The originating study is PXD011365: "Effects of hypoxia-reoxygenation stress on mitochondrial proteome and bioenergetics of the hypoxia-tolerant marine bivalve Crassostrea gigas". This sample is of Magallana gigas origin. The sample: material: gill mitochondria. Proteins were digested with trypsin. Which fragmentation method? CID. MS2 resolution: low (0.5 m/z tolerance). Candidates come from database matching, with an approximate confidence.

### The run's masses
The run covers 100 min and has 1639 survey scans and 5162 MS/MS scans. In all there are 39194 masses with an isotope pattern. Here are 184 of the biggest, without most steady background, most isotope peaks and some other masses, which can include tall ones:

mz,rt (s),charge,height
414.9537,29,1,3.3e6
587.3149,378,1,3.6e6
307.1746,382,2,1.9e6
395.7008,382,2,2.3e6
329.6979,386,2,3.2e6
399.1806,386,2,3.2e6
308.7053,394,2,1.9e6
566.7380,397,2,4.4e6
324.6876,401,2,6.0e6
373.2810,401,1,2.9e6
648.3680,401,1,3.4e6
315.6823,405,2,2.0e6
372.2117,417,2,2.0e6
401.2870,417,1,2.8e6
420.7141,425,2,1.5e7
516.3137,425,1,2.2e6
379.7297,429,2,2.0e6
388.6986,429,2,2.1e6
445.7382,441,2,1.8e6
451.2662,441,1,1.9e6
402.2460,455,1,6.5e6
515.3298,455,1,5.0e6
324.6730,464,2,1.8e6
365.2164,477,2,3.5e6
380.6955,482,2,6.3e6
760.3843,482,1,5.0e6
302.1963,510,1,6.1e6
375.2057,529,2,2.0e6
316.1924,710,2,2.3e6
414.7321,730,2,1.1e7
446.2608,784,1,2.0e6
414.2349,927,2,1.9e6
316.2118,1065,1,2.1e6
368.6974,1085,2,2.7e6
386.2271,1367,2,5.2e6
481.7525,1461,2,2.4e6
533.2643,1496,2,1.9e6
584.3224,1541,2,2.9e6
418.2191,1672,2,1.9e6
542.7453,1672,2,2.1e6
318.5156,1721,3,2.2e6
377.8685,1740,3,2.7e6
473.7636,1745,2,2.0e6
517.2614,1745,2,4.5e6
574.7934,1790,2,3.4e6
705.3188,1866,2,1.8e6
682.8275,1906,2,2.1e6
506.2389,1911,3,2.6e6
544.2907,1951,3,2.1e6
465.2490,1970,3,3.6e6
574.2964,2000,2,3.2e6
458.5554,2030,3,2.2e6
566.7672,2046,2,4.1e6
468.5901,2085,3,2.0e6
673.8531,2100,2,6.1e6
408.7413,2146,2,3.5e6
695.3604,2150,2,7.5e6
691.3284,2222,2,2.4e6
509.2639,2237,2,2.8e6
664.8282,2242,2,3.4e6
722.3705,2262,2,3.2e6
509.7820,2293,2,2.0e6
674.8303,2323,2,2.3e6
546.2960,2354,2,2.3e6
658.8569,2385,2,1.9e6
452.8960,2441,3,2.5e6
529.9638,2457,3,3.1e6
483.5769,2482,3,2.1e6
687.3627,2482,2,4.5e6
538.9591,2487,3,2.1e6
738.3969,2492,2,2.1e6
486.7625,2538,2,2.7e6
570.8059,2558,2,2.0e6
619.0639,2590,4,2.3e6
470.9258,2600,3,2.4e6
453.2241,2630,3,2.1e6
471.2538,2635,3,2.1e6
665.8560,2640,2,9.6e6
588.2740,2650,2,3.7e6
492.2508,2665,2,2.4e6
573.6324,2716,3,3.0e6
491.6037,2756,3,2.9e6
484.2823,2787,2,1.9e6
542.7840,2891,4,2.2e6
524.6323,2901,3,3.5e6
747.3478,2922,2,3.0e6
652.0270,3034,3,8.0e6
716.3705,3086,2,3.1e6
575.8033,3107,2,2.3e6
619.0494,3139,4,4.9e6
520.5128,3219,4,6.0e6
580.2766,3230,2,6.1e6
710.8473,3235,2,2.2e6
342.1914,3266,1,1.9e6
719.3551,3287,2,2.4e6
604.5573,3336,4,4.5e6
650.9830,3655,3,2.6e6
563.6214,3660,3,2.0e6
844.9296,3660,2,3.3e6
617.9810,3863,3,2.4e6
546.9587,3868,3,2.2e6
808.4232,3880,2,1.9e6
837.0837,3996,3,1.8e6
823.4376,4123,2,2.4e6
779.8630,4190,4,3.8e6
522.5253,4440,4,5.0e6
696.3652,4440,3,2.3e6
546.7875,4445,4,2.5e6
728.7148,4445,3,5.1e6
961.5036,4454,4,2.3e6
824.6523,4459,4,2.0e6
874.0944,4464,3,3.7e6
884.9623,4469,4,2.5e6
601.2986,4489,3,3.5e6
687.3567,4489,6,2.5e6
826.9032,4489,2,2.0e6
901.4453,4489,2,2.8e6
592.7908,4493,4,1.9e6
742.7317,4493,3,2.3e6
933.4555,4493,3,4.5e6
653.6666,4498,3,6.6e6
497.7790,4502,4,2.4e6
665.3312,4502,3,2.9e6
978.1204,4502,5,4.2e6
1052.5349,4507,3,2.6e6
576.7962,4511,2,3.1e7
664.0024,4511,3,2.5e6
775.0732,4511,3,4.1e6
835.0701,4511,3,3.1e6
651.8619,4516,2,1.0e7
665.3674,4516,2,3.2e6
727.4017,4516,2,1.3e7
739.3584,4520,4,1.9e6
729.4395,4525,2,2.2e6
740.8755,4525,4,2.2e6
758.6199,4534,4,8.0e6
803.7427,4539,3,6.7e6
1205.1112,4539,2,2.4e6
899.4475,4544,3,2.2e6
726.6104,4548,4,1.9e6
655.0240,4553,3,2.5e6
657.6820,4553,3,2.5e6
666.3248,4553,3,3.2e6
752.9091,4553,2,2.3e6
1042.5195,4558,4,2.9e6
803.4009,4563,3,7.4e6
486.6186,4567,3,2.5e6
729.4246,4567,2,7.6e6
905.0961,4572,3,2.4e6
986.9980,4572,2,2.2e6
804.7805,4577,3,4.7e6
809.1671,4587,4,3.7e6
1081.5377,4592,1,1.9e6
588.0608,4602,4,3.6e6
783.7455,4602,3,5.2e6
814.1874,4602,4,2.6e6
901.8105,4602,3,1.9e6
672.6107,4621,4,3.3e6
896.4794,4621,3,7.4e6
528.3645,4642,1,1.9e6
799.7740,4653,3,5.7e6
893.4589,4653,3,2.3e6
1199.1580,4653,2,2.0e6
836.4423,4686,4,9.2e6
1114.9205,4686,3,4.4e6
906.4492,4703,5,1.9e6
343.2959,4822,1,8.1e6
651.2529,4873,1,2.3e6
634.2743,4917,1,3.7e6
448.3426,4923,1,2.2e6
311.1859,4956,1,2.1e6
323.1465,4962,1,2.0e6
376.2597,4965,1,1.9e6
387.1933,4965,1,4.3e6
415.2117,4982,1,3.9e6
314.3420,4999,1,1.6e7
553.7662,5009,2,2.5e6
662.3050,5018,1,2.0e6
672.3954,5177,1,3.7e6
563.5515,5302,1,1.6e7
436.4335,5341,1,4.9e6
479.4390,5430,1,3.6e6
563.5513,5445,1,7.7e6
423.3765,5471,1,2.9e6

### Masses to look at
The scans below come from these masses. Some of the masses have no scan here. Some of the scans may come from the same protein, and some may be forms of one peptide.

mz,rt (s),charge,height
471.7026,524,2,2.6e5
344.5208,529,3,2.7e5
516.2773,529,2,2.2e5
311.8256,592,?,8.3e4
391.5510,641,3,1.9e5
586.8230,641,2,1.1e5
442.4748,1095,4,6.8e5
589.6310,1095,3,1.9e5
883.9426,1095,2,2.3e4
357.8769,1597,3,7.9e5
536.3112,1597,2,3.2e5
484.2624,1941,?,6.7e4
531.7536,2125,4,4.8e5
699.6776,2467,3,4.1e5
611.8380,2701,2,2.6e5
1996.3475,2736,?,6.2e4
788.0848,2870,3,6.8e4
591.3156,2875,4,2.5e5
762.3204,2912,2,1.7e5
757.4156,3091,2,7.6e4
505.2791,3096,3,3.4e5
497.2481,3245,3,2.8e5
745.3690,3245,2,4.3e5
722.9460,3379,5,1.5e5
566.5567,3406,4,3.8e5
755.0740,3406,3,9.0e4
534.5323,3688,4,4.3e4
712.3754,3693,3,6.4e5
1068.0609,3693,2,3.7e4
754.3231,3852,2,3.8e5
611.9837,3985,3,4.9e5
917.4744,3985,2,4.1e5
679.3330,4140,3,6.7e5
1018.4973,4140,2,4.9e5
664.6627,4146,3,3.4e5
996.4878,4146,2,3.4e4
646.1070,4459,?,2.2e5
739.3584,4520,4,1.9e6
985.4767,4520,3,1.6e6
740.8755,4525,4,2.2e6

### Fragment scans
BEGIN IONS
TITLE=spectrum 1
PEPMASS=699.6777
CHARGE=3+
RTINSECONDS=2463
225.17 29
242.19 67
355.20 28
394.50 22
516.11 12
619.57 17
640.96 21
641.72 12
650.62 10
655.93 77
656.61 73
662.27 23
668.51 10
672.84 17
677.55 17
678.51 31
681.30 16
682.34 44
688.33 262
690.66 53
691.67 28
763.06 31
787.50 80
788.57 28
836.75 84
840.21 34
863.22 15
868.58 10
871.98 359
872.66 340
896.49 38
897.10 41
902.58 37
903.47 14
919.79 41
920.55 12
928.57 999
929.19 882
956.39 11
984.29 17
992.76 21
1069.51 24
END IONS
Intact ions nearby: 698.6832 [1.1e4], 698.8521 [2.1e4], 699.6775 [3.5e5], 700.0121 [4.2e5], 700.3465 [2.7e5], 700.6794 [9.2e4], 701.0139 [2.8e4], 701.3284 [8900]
Potential peptides:
1. LQIAM[+15.9949]DESYKDPTNIQSK | 0.99
From: Spectrin alpha chain (CGI_10025721, K1R401, Magallana gigas)
Assigned peaks: y7 787.50, y7++ 394.50, y8 902.58, y11++ 640.96, y13++ 763.06, y14++ 836.75, y15++ 871.98, y16++ 928.57, y17++ 992.76, y17+++ 662.27, b2 242.19, b3 355.20, b6 688.33, b11++ 655.93, b2-NH3 225.17, y7 iso1 788.57, y8 iso1 903.47

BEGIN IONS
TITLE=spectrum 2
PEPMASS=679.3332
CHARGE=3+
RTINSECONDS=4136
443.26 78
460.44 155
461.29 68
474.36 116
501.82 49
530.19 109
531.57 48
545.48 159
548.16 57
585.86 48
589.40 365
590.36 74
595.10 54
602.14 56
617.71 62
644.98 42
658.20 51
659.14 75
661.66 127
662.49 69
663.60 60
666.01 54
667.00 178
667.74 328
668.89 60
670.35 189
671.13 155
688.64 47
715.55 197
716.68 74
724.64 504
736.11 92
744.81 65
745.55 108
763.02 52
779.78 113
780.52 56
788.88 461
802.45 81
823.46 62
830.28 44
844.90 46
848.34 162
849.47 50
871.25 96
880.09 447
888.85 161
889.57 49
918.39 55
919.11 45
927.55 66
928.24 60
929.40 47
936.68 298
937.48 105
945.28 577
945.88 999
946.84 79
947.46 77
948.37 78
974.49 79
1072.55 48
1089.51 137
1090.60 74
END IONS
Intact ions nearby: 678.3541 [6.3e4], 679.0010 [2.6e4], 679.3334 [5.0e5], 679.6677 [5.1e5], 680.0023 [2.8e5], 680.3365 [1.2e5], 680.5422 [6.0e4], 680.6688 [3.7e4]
Potential peptides:
1. EAFLSGDQVDGDNVESLIK | 0.99
From: Spectrin alpha chain (CGI_10025721, K1R401, Magallana gigas)
Assigned peaks: y4 460.44, y5 589.40, y7 802.45, y9 974.49, y10 1089.51, y10++ 545.48, y16++ 844.90, b5 548.16, b8 848.34, b9 947.46, b9++ 474.36, b14++ 724.64, b17++ 888.85, b18++ 945.88, y6-H2O 670.35, y14-H2O++ 736.11, b5-H2O 530.19, b14-H2O++ 715.55, b17-H2O++ 880.09, b18-H2O++ 936.68, b15++ or y15++ 788.88, y5 iso1 590.36, b8 iso1 849.47, y10 iso1 1090.60

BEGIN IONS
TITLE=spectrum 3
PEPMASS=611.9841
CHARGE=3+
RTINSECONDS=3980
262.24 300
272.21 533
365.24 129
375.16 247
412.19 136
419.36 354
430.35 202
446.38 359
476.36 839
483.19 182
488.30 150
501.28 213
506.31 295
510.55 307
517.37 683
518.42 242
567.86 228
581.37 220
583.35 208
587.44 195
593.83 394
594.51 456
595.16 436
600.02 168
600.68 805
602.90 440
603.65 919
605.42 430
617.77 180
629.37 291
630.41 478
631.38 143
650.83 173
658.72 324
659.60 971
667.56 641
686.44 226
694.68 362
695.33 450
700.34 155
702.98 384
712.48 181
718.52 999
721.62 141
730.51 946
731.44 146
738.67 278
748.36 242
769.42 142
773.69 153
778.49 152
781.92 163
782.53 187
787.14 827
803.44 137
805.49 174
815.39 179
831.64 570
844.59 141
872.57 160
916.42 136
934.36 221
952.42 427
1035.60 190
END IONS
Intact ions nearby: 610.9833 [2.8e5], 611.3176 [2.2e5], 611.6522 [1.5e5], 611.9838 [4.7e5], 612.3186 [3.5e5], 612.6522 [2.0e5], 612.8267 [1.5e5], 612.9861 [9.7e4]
Potential peptides:
1. ASLSAAQADFNQLAALDK | 0.99
From: Spectrin alpha chain (CGI_10025721, K1R401, Magallana gigas)
Assigned peaks: y2 262.24, y3 375.16, y4 446.38, y5 517.37, y6 630.41, y8 872.57, y9++ 510.55, y10++ 567.86, y11++ 603.65, y12++ 667.56, y13++ 702.98, y14++ 738.67, y15++ 781.92, b3 272.21, b5 430.35, b6 501.28, b7 629.37, b8 700.34, b9 815.39, b12++ 602.90, b13++ 659.60, b14++ 695.33, b15++ 730.51, b16++ 787.14, b17++ 844.59, b5-H2O 412.19, b12-H2O++ 593.83, b15-H2O++ 721.62, y5 iso1 518.42, y6 iso1 631.38

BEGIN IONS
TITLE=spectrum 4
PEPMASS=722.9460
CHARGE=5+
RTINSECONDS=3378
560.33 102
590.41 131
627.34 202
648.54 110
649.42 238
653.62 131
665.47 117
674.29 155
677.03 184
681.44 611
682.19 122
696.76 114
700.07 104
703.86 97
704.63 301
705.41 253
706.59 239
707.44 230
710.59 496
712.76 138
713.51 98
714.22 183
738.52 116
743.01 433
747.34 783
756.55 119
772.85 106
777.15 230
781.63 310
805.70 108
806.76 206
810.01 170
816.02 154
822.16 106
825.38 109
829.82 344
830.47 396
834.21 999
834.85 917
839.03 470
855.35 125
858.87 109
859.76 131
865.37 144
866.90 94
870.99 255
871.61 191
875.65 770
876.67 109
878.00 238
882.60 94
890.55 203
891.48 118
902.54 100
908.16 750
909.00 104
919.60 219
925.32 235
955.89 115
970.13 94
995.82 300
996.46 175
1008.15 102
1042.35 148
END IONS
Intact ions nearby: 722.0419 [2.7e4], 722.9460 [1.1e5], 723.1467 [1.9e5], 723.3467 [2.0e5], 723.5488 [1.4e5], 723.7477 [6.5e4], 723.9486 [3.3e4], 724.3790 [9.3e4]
Potential peptides:
1. LM[+15.9949]QTHPDQAEQIYEHQRDINEQWNTLTQK | 0.90
From: Spectrin alpha chain (CGI_10025721, K1R401, Magallana gigas)
Assigned peaks: y5 590.41, y6 704.63, y7 890.55, y24+++ 995.82, b5 627.34, b11++ 648.54, b15++ 919.60, b22+++ 908.16, y7 iso1 891.48

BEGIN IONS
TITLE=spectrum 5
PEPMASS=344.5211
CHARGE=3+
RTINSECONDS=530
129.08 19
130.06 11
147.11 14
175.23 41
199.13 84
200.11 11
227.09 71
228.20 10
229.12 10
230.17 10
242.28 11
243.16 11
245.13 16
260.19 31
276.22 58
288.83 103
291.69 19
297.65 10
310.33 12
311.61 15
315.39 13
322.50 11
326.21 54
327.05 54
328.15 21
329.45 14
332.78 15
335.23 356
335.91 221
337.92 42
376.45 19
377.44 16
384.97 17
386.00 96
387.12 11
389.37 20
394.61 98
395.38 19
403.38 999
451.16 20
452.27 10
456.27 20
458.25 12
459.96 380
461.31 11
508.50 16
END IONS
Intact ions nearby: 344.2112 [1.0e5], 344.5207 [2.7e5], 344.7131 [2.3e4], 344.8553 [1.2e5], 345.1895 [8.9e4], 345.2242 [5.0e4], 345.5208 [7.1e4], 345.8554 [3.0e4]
Potential peptides:
1. LLNDSEGRK | 0.95
From: Spectrin alpha chain (CGI_10025721, K1R401, Magallana gigas)
Assigned peaks: y5++ 288.83, y7++ 403.38, y8++ 459.96, b2 227.09, a2 199.13, y7-H2O++ or y7-NH3++ 394.61

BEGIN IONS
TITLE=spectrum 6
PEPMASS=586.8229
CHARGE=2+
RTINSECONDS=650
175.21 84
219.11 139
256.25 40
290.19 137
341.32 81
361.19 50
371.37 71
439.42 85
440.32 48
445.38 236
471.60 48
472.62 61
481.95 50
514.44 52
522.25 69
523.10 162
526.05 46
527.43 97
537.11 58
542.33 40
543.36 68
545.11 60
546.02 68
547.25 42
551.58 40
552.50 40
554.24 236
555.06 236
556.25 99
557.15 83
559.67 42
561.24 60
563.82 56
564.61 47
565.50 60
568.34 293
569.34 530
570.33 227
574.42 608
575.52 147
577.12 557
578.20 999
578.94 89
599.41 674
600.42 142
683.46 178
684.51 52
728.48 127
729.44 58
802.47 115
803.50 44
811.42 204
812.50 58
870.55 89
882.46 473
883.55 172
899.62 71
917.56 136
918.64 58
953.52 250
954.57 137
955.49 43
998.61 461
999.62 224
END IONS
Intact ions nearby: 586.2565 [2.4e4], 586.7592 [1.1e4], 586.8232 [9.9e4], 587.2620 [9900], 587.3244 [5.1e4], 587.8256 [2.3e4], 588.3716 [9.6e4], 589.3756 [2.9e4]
Potential peptides:
1. VRDLDEAAKR | 0.99
From: Spectrin alpha chain (CGI_10025721, K1R401, Magallana gigas)
Assigned peaks: y1 175.21, y4 445.38, y5 574.42, y7 802.47, y8 917.56, b2 256.25, b3 371.37, b5 599.41, b6 728.48, b8 870.55, b9 998.61, y8-H2O 899.62, p-H2O++ 578.20, y5 iso1 575.52, b5 iso1 600.42, b6 iso1 729.44, y7 iso1 803.50, y8 iso1 918.64, b9 iso1 999.62

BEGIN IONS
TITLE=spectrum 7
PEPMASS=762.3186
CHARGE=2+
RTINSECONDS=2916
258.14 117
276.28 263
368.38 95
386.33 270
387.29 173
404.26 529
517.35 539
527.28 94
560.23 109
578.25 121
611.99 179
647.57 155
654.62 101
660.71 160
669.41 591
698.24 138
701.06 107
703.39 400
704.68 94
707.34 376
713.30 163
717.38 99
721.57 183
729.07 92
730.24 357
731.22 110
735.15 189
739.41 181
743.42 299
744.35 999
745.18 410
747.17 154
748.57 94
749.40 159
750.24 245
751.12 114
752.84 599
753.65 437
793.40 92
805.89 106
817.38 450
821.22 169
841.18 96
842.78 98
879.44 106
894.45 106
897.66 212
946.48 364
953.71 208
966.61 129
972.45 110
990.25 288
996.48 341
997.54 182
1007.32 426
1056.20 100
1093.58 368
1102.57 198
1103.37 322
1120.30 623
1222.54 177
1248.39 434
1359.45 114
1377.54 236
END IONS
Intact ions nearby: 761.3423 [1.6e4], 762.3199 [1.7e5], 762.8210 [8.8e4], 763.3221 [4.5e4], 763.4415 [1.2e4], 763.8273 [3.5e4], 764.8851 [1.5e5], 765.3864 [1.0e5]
Potential peptides:
1. DADEM[+15.9949]ENWLQEK | 0.99
From: Spectrin alpha chain (CGI_10025721, K1R401, Magallana gigas)
Assigned peaks: y2 276.28, y3 404.26, y4 517.35, y5 703.39, y6 817.38, y7 946.48, y8 1093.58, y9 1222.54, y9++ 611.99, y10++ 669.41, b5 578.25, b6 707.34, b7 821.22, b8 1007.32, b9 1120.30, b10 1248.39, b11 1377.54, y2-H2O 258.14, b5-H2O 560.23, b8-NH3 990.25, b9-NH3 1103.37, b11-H2O 1359.45, p-H2O++ 752.84

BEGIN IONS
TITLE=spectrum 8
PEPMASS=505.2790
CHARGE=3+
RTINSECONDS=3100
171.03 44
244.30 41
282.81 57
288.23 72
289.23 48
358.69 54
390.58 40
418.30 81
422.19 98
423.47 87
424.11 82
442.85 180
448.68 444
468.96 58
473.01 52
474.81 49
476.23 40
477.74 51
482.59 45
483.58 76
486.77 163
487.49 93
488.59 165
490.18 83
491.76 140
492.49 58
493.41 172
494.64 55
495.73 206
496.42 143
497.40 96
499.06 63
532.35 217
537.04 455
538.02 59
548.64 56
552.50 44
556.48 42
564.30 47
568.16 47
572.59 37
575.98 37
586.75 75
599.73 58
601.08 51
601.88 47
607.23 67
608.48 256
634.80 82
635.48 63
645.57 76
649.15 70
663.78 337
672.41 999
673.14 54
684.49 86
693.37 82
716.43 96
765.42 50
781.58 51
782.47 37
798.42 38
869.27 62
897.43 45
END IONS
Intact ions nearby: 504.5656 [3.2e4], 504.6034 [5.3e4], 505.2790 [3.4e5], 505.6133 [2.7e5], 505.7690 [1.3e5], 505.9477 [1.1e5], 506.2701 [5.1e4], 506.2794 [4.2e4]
Potential peptides:
1. GLQEKLEALNEAAK | 0.99
From: Spectrin alpha chain (CGI_10025721, K1R401, Magallana gigas)
Assigned peaks: y4 418.30, y5 532.35, y7 716.43, y8++ 423.47, y11++ 608.48, y12++ 672.41, y12+++ 448.68, b2 171.03, b5 556.48, b7 798.42, b9++ 491.76, b12++ 649.15, b13++ 684.49

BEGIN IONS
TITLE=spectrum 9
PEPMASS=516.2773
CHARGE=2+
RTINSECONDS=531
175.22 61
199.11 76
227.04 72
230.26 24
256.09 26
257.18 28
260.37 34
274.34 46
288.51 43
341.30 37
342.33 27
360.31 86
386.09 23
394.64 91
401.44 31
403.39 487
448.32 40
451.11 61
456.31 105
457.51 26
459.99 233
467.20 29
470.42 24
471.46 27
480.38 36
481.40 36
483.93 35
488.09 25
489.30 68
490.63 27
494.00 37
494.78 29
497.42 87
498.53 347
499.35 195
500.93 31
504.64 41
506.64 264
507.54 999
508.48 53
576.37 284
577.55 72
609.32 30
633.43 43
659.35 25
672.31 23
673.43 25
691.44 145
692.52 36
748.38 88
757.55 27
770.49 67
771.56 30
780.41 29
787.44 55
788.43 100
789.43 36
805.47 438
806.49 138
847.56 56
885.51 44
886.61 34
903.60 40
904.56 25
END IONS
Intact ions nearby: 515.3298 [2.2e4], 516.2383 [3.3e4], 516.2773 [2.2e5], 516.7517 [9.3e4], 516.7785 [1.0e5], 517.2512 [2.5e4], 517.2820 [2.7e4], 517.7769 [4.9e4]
Potential peptides:
1. LLNDSEGRK | 0.99
From: Spectrin alpha chain (CGI_10025721, K1R401, Magallana gigas)
Assigned peaks: y3 360.31, y4 489.30, y5 576.37, y6 691.44, y7 805.47, y7++ 403.39, y8++ 459.99, b3 341.30, b4 456.31, b6 672.31, b8 885.51, y6-H2O 673.43, y7-H2O 787.44, y7-NH3 788.43, p-H2O++ 507.54, b4 iso1 457.51, y5 iso1 577.55, y6 iso1 692.52, y7-NH3 iso1 789.43, y7 iso1 806.49

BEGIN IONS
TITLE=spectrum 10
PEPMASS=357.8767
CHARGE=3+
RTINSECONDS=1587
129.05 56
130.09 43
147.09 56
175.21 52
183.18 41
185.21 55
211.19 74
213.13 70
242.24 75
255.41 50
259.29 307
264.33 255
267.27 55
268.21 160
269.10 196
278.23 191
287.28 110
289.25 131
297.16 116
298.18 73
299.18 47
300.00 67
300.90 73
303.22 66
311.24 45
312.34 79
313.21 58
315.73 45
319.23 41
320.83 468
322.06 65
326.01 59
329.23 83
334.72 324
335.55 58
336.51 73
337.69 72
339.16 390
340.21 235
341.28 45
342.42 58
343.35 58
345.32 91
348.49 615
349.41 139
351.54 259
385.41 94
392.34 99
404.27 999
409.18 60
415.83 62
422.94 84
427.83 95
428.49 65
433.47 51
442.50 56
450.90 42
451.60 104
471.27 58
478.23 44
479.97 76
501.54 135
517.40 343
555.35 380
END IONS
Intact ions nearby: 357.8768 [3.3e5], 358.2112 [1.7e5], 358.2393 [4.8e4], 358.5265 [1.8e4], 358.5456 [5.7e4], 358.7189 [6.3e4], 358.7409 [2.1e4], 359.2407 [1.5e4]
Potential peptides:
1. LKEALIDNR | 0.99
From: Spectrin alpha chain (CGI_10025721, K1R401, Magallana gigas)
Assigned peaks: y1 175.21, y2 289.25, y3 404.27, y4 517.40, y4++ 259.29, y6++ 351.54, b2 242.24, b5 555.35, b5++ 278.23, b6++ 334.72, b7++ 392.34

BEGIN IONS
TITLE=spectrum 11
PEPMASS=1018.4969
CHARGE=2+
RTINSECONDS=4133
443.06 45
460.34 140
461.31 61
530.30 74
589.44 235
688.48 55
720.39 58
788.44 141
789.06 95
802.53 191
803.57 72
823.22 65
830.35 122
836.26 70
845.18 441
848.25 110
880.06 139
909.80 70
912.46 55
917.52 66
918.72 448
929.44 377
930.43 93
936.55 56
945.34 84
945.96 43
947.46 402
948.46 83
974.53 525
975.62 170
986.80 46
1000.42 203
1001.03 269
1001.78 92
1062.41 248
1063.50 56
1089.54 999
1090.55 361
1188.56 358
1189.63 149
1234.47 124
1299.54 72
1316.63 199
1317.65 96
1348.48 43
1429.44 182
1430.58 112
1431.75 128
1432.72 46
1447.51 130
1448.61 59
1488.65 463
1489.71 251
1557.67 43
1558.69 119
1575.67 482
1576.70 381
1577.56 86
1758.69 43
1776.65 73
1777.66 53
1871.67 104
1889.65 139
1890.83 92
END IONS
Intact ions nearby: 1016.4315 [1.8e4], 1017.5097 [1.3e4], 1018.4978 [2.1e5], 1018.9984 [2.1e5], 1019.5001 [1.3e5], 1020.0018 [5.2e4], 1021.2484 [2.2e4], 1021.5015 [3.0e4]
The same neutral mass as scan 2, at another charge and at about the same time. The peaks in common include scan 2's b8, b9, y4, y5, y7, y9, y10 and y16++.
Potential peptides:
1. EAFLSGDQVDGDNVESLIK | 0.99
From: Spectrin alpha chain (CGI_10025721, K1R401, Magallana gigas)
Assigned peaks: y4 460.34, y5 589.44, y6 688.48, y7 802.53, y8 917.52, y9 974.53, y10 1089.54, y11 1188.56, y12 1316.63, y13 1431.75, y14 1488.65, y15 1575.67, y15++ 788.44, y16++ 845.18, y17++ 918.72, b7 720.39, b8 848.25, b9 947.46, b10 1062.41, b12 1234.47, b13 1348.48, b14 1447.51, b17 1776.65, y12-NH3 1299.54, y15-H2O 1557.67, b5-H2O 530.30, b8-H2O 830.35, b9-H2O 929.44, b17-H2O 1758.69, b15-H2O or y15-NH3 1558.69, y7 iso1 803.57, b9 iso1 948.46, y9 iso1 975.62, b10 iso1 1063.50, y10 iso1 1090.55, y11 iso1 1189.63, y12 iso1 1317.65, y13 iso1 1432.72, b14 iso1 1448.61, y14 iso1 1489.71, b17 iso1 1777.66

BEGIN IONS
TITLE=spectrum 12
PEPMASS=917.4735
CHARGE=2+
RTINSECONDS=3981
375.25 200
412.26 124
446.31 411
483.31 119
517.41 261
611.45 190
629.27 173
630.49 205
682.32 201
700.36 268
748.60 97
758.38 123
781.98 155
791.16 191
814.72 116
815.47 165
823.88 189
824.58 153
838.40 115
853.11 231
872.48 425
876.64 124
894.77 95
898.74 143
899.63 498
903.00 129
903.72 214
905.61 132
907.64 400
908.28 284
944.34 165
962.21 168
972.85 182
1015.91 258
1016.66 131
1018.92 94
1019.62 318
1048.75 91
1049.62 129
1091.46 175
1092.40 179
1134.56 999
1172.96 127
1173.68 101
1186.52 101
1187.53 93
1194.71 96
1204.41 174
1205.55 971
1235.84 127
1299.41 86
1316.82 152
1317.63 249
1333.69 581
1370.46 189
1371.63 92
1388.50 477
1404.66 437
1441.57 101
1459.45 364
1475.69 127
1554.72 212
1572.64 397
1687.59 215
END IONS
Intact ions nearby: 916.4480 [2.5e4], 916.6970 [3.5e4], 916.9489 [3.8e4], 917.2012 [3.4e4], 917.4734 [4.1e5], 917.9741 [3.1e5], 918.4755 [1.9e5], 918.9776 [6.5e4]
Same neutral mass as scan 3, in a different charge state and at about the same time. Shared peaks include that scan's b8, b9, y3, y4, y5, y6, y8 and y15++.
Potential peptides:
1. ASLSAAQADFNQLAALDK | 0.99
From: Spectrin alpha chain (CGI_10025721, K1R401, Magallana gigas)
Assigned peaks: y3 375.25, y4 446.31, y5 517.41, y6 630.49, y7 758.38, y8 872.48, y9 1019.62, y10 1134.56, y11 1205.55, y12 1333.69, y13 1404.66, y14 1475.69, y15++ 781.98, y16++ 838.40, b7 629.27, b8 700.36, b9 815.47, b12 1204.41, b13 1317.63, b14 1388.50, b15 1459.45, b16 1572.64, b5-H2O 412.26, b6-H2O 483.31, b7-H2O 611.45, b8-H2O 682.32, b10-H2O 944.34, b12-H2O 1186.52, b15-H2O 1441.57, b16-H2O 1554.72, p-H2O++ 908.28

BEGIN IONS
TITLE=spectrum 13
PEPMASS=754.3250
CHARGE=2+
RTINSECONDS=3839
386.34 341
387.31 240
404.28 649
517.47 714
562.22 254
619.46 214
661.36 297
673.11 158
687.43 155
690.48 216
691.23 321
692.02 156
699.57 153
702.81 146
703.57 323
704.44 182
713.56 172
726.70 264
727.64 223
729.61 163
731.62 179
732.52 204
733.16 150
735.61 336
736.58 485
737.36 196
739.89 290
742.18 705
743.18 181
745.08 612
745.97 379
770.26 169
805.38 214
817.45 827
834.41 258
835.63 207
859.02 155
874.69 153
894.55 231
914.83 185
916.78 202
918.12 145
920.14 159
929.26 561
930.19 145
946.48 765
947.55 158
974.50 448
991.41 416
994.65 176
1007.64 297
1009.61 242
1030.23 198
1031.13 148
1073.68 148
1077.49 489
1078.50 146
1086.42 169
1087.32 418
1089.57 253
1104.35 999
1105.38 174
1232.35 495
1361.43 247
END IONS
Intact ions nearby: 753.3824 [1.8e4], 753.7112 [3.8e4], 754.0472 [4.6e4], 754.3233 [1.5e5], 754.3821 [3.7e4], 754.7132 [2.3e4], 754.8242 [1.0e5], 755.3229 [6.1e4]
Against scan 7, the neutral mass is about 15.99 Da lighter. Shared peaks include that scan's y3, y4, y5, y6 and y7. Moved by the same mass: that scan's b5 to 562.22, b6 to 691.23, b7 to 805.38, b8 to 991.41, b9 to 1104.35.
Potential peptides:
1. DADEMENWLQEK | 0.99
From: Spectrin alpha chain (CGI_10025721, K1R401, Magallana gigas)
Assigned peaks: y3 404.28, y4 517.47, y5 703.57, y6 817.45, y7 946.48, y8 1077.49, y10++ 661.36, b5 562.22, b6 691.23, b7 805.38, b8 991.41, b9 1104.35, b11 1361.43, b9-H2O 1086.42, p-H2O++ 745.08, y5 iso1 704.44, y7 iso1 947.55, y8 iso1 1078.50, b9 iso1 1105.38

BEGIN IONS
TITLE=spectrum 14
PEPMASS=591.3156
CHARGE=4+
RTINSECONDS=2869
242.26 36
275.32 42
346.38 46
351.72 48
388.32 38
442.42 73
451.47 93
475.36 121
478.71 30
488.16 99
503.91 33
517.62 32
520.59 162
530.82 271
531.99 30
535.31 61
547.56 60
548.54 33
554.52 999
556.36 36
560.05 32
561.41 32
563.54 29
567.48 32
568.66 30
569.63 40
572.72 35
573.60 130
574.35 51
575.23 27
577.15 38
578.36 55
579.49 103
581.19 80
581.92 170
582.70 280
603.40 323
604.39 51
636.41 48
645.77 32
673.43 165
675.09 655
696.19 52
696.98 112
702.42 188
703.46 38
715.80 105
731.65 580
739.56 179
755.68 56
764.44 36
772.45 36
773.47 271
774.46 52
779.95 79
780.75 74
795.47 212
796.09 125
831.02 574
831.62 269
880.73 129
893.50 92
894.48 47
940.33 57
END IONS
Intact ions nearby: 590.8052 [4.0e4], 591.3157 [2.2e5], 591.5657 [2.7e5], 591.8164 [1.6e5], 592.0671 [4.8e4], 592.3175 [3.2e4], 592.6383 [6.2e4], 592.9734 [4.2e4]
Potential peptides:
1. RLEAELTTHEPAIQAVQEAGAK | 0.99
From: Spectrin alpha chain (CGI_10025721, K1R401, Magallana gigas)
Assigned peaks: y3 275.32, y4 346.38, y5 475.36, y6 603.40, y7 702.42, y8 773.47, y9++ 451.47, b12++ 675.09, b13++ 731.65, b13+++ 488.16, b14+++ 530.82, b15++ 831.02, b15+++ 554.52, b16++ 880.73, b18+++ 673.43, b19+++ 696.98, b21+++ 739.56, a2 242.26, b20+++ or y14-H2O++ 715.80, b14++ or b7-H2O 795.47, y6 iso1 604.39, y7 iso1 703.46, y8 iso1 774.46

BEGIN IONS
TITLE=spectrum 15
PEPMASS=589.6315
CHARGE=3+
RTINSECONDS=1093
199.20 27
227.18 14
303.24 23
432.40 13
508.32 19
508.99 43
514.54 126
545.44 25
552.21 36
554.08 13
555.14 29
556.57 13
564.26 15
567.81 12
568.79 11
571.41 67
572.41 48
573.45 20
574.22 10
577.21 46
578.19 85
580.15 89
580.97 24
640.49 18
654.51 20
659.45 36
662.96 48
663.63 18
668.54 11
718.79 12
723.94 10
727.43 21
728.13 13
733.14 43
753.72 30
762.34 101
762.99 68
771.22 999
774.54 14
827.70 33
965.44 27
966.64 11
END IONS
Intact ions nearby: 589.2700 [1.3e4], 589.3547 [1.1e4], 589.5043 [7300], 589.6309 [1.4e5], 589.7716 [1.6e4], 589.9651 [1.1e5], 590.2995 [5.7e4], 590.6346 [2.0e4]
Potential peptides:
1. LISEGNHNKDNIEQR | 0.99
From: Spectrin alpha chain (CGI_10025721, K1R401, Magallana gigas)
Assigned peaks: y2 303.24, y4 545.44, y5 659.45, y8++ 508.99, y11++ 662.96, y12++ 727.43, y13++ 771.22, y13+++ 514.54, y14++ 827.70, y14+++ 552.21, b10++ 555.14, b13++ 733.14, a2 199.20, y13-H2O++ or y13-NH3++ 762.34

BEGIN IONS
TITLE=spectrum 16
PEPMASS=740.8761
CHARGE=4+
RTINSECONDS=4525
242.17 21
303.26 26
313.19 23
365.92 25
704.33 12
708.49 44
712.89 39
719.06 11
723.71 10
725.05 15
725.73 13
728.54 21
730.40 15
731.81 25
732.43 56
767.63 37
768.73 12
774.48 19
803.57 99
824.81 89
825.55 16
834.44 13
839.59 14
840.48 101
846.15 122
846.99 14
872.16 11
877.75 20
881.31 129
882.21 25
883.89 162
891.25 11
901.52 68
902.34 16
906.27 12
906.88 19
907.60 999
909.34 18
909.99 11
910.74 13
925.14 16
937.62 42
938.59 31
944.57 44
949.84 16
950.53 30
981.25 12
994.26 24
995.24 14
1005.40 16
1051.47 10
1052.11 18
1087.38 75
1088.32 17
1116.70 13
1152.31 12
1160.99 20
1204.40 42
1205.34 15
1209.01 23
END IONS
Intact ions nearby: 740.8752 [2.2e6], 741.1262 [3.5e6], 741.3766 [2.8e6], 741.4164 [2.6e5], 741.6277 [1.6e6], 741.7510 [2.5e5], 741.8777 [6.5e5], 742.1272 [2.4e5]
Potential peptides:
1. IQALQSFADLLINGEHYDSDAIQDKR | 0.99
From: Spectrin alpha chain (CGI_10025721, K1R401, Magallana gigas)
Assigned peaks: y2 303.26, y6++ 365.92, y13++ 767.63, y14++ 824.81, y15++ 881.31, y16++ 937.62, y17++ 994.26, y21++ 1204.40, y22+++ 846.15, y23+++ 883.89, y24+++ 907.60, b2 242.17, b3 313.19

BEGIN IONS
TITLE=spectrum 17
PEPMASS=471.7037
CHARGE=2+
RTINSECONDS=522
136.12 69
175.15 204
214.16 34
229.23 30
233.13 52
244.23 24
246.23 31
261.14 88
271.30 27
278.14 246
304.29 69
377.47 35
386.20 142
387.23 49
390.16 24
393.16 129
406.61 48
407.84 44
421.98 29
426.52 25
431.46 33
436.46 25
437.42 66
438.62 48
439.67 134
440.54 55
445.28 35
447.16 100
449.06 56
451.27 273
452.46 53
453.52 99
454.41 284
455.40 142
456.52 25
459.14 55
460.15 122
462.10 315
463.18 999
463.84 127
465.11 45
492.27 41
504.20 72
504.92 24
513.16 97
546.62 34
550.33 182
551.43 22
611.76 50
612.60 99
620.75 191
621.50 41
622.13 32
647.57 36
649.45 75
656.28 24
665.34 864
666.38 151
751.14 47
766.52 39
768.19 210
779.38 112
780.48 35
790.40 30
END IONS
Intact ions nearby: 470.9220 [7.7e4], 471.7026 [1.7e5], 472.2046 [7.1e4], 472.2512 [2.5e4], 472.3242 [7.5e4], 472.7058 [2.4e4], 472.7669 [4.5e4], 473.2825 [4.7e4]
Potential peptides:
1. YNDVM[+15.9949]ER | 0.99
From: Spectrin alpha chain (CGI_10025721, K1R401, Magallana gigas)
Assigned peaks: y1 175.15, y2 304.29, y3 451.27, y4 550.33, y5 665.34, y6 779.38, b2 278.14, b3 393.16, b4 492.27, b6 768.19, b2-NH3 261.14, p-H2O++ 463.18, y3 iso1 452.46, y4 iso1 551.43, y5 iso1 666.38, y6 iso1 780.48

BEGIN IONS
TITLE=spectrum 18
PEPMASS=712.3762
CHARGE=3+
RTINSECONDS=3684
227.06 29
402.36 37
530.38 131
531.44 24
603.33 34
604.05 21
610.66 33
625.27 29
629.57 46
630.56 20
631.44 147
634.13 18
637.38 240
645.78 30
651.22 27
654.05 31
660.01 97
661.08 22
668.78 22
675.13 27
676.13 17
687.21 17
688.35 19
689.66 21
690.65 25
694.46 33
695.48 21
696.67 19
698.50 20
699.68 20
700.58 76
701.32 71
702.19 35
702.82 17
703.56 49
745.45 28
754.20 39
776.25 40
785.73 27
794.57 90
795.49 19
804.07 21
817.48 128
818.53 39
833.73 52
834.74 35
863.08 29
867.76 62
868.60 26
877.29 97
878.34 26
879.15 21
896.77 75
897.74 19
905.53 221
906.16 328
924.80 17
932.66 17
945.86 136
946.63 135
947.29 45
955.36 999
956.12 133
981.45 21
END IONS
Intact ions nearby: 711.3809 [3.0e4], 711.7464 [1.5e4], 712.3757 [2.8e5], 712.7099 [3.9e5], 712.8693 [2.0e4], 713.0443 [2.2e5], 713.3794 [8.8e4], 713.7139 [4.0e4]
Potential peptides:
1. LLVGSDDYGRELTSVQNLR | 0.99
From: Spectrin alpha chain (CGI_10025721, K1R401, Magallana gigas)
Assigned peaks: y3 402.36, y5 629.57, y7 817.48, y14++ 833.73, y15++ 877.29, y16++ 905.53, y17++ 955.36, b7 700.58, b12++ 660.01, b14++ 754.20, y6-H2O 698.50, b15-H2O++ 794.57, y4 or y9++ 530.38, y17-H2O+++ or y17-NH3+++ 631.44, y5 iso1 630.56, y7 iso1 818.53

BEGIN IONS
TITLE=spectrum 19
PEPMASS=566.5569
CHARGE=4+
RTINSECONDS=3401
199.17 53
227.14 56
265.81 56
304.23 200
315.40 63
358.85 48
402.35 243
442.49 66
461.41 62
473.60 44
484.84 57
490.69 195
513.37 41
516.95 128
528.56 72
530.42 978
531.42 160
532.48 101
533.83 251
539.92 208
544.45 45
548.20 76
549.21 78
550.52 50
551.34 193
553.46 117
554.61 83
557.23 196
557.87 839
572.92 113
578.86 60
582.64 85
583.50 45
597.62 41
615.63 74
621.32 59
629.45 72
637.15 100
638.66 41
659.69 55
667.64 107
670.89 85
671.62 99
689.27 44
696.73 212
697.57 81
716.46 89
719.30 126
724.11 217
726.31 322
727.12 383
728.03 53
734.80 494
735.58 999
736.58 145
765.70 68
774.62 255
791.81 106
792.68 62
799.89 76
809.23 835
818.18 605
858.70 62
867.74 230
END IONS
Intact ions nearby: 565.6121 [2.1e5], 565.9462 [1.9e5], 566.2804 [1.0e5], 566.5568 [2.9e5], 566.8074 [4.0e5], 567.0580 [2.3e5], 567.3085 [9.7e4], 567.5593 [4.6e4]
Against scan 18, the neutral mass is about 128.09 Da heavier. Shared peaks include scan 18's y3 and y5. Moved by the same mass, divided by the ion's charge: scan 18's b12++ to 724.11 (b13++ here), b14++ to 818.18 (b15++ here).
Potential peptides:
1. KLLVGSDDYGRELTSVQNLR | 0.90
From: Spectrin alpha chain (CGI_10025721, K1R401, Magallana gigas)
Assigned peaks: y3 402.35, y4 530.42, y5 629.45, y6 716.46, b12++ 667.64, b13++ 724.11, b14++ 774.62, b15++ 818.18, b16++ 867.74, y4-NH3 513.37, y11++ or y17+++ 637.15, y4 iso1 531.42

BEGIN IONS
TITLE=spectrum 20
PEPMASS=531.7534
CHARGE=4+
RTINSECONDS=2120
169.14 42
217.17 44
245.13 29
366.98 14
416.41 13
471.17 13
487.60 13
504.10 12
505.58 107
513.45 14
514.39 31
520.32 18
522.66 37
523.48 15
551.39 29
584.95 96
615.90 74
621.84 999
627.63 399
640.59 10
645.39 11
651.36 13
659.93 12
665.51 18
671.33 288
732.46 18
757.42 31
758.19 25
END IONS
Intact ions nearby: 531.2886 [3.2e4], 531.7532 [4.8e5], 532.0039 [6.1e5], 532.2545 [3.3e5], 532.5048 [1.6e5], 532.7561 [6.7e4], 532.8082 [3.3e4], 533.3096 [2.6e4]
Potential peptides:
1. LMQTHPDQAEQIYEHQR | 0.99
From: Spectrin alpha chain (CGI_10025721, K1R401, Magallana gigas)
Assigned peaks: y12++ 757.42, y12+++ 505.58, y14+++ 584.95, y15+++ 627.63, y16+++ 671.33, b2 245.13, a2 217.17

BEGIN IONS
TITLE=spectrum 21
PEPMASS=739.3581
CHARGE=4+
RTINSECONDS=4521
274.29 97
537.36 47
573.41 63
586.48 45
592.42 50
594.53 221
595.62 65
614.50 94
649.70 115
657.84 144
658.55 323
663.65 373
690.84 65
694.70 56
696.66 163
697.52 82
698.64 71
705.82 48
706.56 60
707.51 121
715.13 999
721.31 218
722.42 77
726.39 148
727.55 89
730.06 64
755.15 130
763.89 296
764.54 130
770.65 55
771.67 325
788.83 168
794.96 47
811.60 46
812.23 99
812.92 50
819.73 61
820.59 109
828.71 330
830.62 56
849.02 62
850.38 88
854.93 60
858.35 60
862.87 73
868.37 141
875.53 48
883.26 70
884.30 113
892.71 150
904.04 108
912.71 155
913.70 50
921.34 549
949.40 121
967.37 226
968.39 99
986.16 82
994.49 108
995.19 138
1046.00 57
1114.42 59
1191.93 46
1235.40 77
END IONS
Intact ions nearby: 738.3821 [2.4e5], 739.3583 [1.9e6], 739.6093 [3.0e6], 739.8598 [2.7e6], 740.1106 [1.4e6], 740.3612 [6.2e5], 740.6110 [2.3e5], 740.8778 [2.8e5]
Potential peptides:
1. SGTFQAFEVFGQNLLQNEHYASPDVR | 0.99
From: Spectrin alpha chain (CGI_10025721, K1R401, Magallana gigas)
Assigned peaks: y2 274.29, y5 573.41, y9++ 537.36, y10++ 594.53, y11++ 658.55, y12++ 715.13, y13++ 771.67, y14++ 828.71, y15++ 892.71, y16++ 921.34, y16+++ 614.50, y17++ 994.49, y17+++ 663.65, y18+++ 696.66, y21+++ 812.23, y22+++ 854.93, y23+++ 904.04, b6 592.42, b8 868.37, b9 967.37, b10 1114.42, b13++ 707.51, b14++ 763.89, b15++ 820.59, b22++ 1235.40, b7-H2O 721.31, b8-H2O 850.38, b9-H2O 949.40, b14-H2O++ 755.15, b15-H2O++ 811.60, b16-H2O++ 875.53, b7-H2O iso1 722.42, b9 iso1 968.39

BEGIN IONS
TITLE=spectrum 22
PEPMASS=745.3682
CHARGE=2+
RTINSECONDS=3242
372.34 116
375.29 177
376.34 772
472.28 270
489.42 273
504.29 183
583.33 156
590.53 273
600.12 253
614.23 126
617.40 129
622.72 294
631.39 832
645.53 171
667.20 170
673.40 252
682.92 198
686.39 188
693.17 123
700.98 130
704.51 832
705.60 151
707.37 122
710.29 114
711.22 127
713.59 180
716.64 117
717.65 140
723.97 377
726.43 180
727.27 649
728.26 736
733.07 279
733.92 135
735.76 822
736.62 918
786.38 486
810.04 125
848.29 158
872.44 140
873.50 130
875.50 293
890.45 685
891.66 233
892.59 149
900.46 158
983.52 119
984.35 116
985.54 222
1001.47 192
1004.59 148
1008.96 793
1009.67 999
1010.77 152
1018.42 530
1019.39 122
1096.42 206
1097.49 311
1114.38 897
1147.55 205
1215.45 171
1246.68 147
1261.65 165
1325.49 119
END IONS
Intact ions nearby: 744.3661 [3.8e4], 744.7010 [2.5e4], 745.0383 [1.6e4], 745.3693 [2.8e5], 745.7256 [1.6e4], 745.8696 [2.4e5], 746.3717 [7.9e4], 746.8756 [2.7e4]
Compared with scan 4, the neutral mass is about 2120.97 Da lighter. Shared peaks include scan 4's y5, y6 and y7.
Potential peptides:
1. DINEQWNTLTQK | 0.99
From: Spectrin alpha chain (CGI_10025721, K1R401, Magallana gigas)
Assigned peaks: y3 376.34, y4 489.42, y5 590.53, y6 704.51, y7 890.45, y8 1018.42, y9 1147.55, y10 1261.65, y10++ 631.39, b4 472.28, b5 600.12, b6 786.38, b7 900.46, b8 1001.47, b9 1114.38, b10 1215.45, y6-H2O 686.39, b5-NH3 583.33, b8-H2O 983.52, b9-H2O 1096.42, y7-H2O or a7 872.44, p-H2O++ 736.62, y6 iso1 705.60, y8 iso1 1019.39

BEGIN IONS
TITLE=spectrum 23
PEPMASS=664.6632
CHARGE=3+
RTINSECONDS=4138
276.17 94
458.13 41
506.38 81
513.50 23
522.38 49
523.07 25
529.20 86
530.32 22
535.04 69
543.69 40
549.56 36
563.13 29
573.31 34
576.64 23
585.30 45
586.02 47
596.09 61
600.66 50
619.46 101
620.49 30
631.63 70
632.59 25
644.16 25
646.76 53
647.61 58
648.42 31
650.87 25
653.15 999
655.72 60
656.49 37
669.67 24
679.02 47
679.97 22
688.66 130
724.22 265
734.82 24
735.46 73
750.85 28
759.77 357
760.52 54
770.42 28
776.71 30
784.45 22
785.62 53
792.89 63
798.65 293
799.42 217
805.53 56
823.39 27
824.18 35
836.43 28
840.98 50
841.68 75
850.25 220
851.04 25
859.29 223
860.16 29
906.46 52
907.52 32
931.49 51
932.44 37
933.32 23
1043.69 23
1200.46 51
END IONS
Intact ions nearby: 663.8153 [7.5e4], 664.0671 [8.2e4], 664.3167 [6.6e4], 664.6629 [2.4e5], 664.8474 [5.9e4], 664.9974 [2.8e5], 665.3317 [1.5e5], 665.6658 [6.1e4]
Potential peptides:
1. QFAQAANAFHTWLTETR | 0.99
From: Spectrin alpha chain (CGI_10025721, K1R401, Magallana gigas)
Assigned peaks: y4 506.38, y5 619.46, y6 805.53, y7 906.46, y8 1043.69, y8++ 522.38, y9++ 596.09, y10++ 631.63, y11++ 688.66, y12++ 724.22, y13++ 759.77, b5-NH3 529.20, y2 or b2 276.17, b15-H2O++ or y15-H2O++ 850.25, y15++ or b15++ 859.29, b5-NH3 iso1 530.32, y5 iso1 620.49, y7 iso1 907.52

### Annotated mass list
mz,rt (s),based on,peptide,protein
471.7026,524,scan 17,YNDVM[+15.9949]ER,Spectrin alpha chain (K1R401)
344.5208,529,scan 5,LLNDSEGRK,Spectrin alpha chain (K1R401)
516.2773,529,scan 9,LLNDSEGRK,Spectrin alpha chain (K1R401)
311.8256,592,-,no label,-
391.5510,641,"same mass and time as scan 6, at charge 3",VRDLDEAAKR,Spectrin alpha chain (K1R401)
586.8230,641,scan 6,VRDLDEAAKR,Spectrin alpha chain (K1R401)
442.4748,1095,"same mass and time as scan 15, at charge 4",LISEGNHNKDNIEQR,Spectrin alpha chain (K1R401)
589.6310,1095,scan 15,LISEGNHNKDNIEQR,Spectrin alpha chain (K1R401)
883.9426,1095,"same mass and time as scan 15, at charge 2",LISEGNHNKDNIEQR,Spectrin alpha chain (K1R401)
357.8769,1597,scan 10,LKEALIDNR,Spectrin alpha chain (K1R401)
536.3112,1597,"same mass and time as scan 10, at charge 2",LKEALIDNR,Spectrin alpha chain (K1R401)
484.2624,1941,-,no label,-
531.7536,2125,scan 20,LMQTHPDQAEQIYEHQR,Spectrin alpha chain (K1R401)
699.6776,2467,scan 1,LQIAM[+15.9949]DESYKDPTNIQSK,Spectrin alpha chain (K1R401)
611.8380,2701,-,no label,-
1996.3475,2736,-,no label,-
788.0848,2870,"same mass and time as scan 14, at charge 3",RLEAELTTHEPAIQAVQEAGAK,Spectrin alpha chain (K1R401)
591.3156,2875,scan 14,RLEAELTTHEPAIQAVQEAGAK,Spectrin alpha chain (K1R401)
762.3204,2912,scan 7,DADEM[+15.9949]ENWLQEK,Spectrin alpha chain (K1R401)
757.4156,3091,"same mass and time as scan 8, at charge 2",GLQEKLEALNEAAK,Spectrin alpha chain (K1R401)
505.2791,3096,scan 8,GLQEKLEALNEAAK,Spectrin alpha chain (K1R401)
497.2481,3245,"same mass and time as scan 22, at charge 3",DINEQWNTLTQK,Spectrin alpha chain (K1R401)
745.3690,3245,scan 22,DINEQWNTLTQK,Spectrin alpha chain (K1R401)
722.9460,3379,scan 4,LM[+15.9949]QTHPDQAEQIYEHQRDINEQWNTLTQK,Spectrin alpha chain (K1R401)
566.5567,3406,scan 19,KLLVGSDDYGRELTSVQNLR,Spectrin alpha chain (K1R401)
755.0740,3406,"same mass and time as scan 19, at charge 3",KLLVGSDDYGRELTSVQNLR,Spectrin alpha chain (K1R401)
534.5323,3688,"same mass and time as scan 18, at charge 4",LLVGSDDYGRELTSVQNLR,Spectrin alpha chain (K1R401)
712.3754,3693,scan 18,LLVGSDDYGRELTSVQNLR,Spectrin alpha chain (K1R401)
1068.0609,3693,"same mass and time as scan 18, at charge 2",LLVGSDDYGRELTSVQNLR,Spectrin alpha chain (K1R401)
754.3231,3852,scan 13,DADEMENWLQEK,Spectrin alpha chain (K1R401)
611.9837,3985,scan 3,ASLSAAQADFNQLAALDK,Spectrin alpha chain (K1R401)
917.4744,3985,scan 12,ASLSAAQADFNQLAALDK,Spectrin alpha chain (K1R401)
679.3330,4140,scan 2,EAFLSGDQVDGDNVESLIK,Spectrin alpha chain (K1R401)
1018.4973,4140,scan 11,EAFLSGDQVDGDNVESLIK,Spectrin alpha chain (K1R401)
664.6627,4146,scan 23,QFAQAANAFHTWLTETR,Spectrin alpha chain (K1R401)
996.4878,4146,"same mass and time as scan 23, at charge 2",QFAQAANAFHTWLTETR,Spectrin alpha chain (K1R401)
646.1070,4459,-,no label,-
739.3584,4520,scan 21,SGTFQAFEVFGQNLLQNEHYASPDVR,Spectrin alpha chain (K1R401)
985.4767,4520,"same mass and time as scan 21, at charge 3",SGTFQAFEVFGQNLLQNEHYASPDVR,Spectrin alpha chain (K1R401)
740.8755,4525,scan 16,IQALQSFADLLINGEHYDSDAIQDKR,Spectrin alpha chain (K1R401)

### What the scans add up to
- Scans 1, 2, 3, 4, 5, 6, 7, 8, 9, 10, 11, 12, 13, 14, 15, 16, 17, 18, 19, 20, 21, 22 and 23: 19 peptides of Spectrin alpha chain (CGI_10025721, K1R401, Magallana gigas). These scans cover residues 1246-1284, 1403-1428, 1476-1494, 1510-1535, 1545-1553, 1568-1597, 1793-1812, 1817-1838, 1945-1959, 1962-1975, 2067-2073, 2077-2085, 2147-2164 and 2218-2234 of its 2475 residues.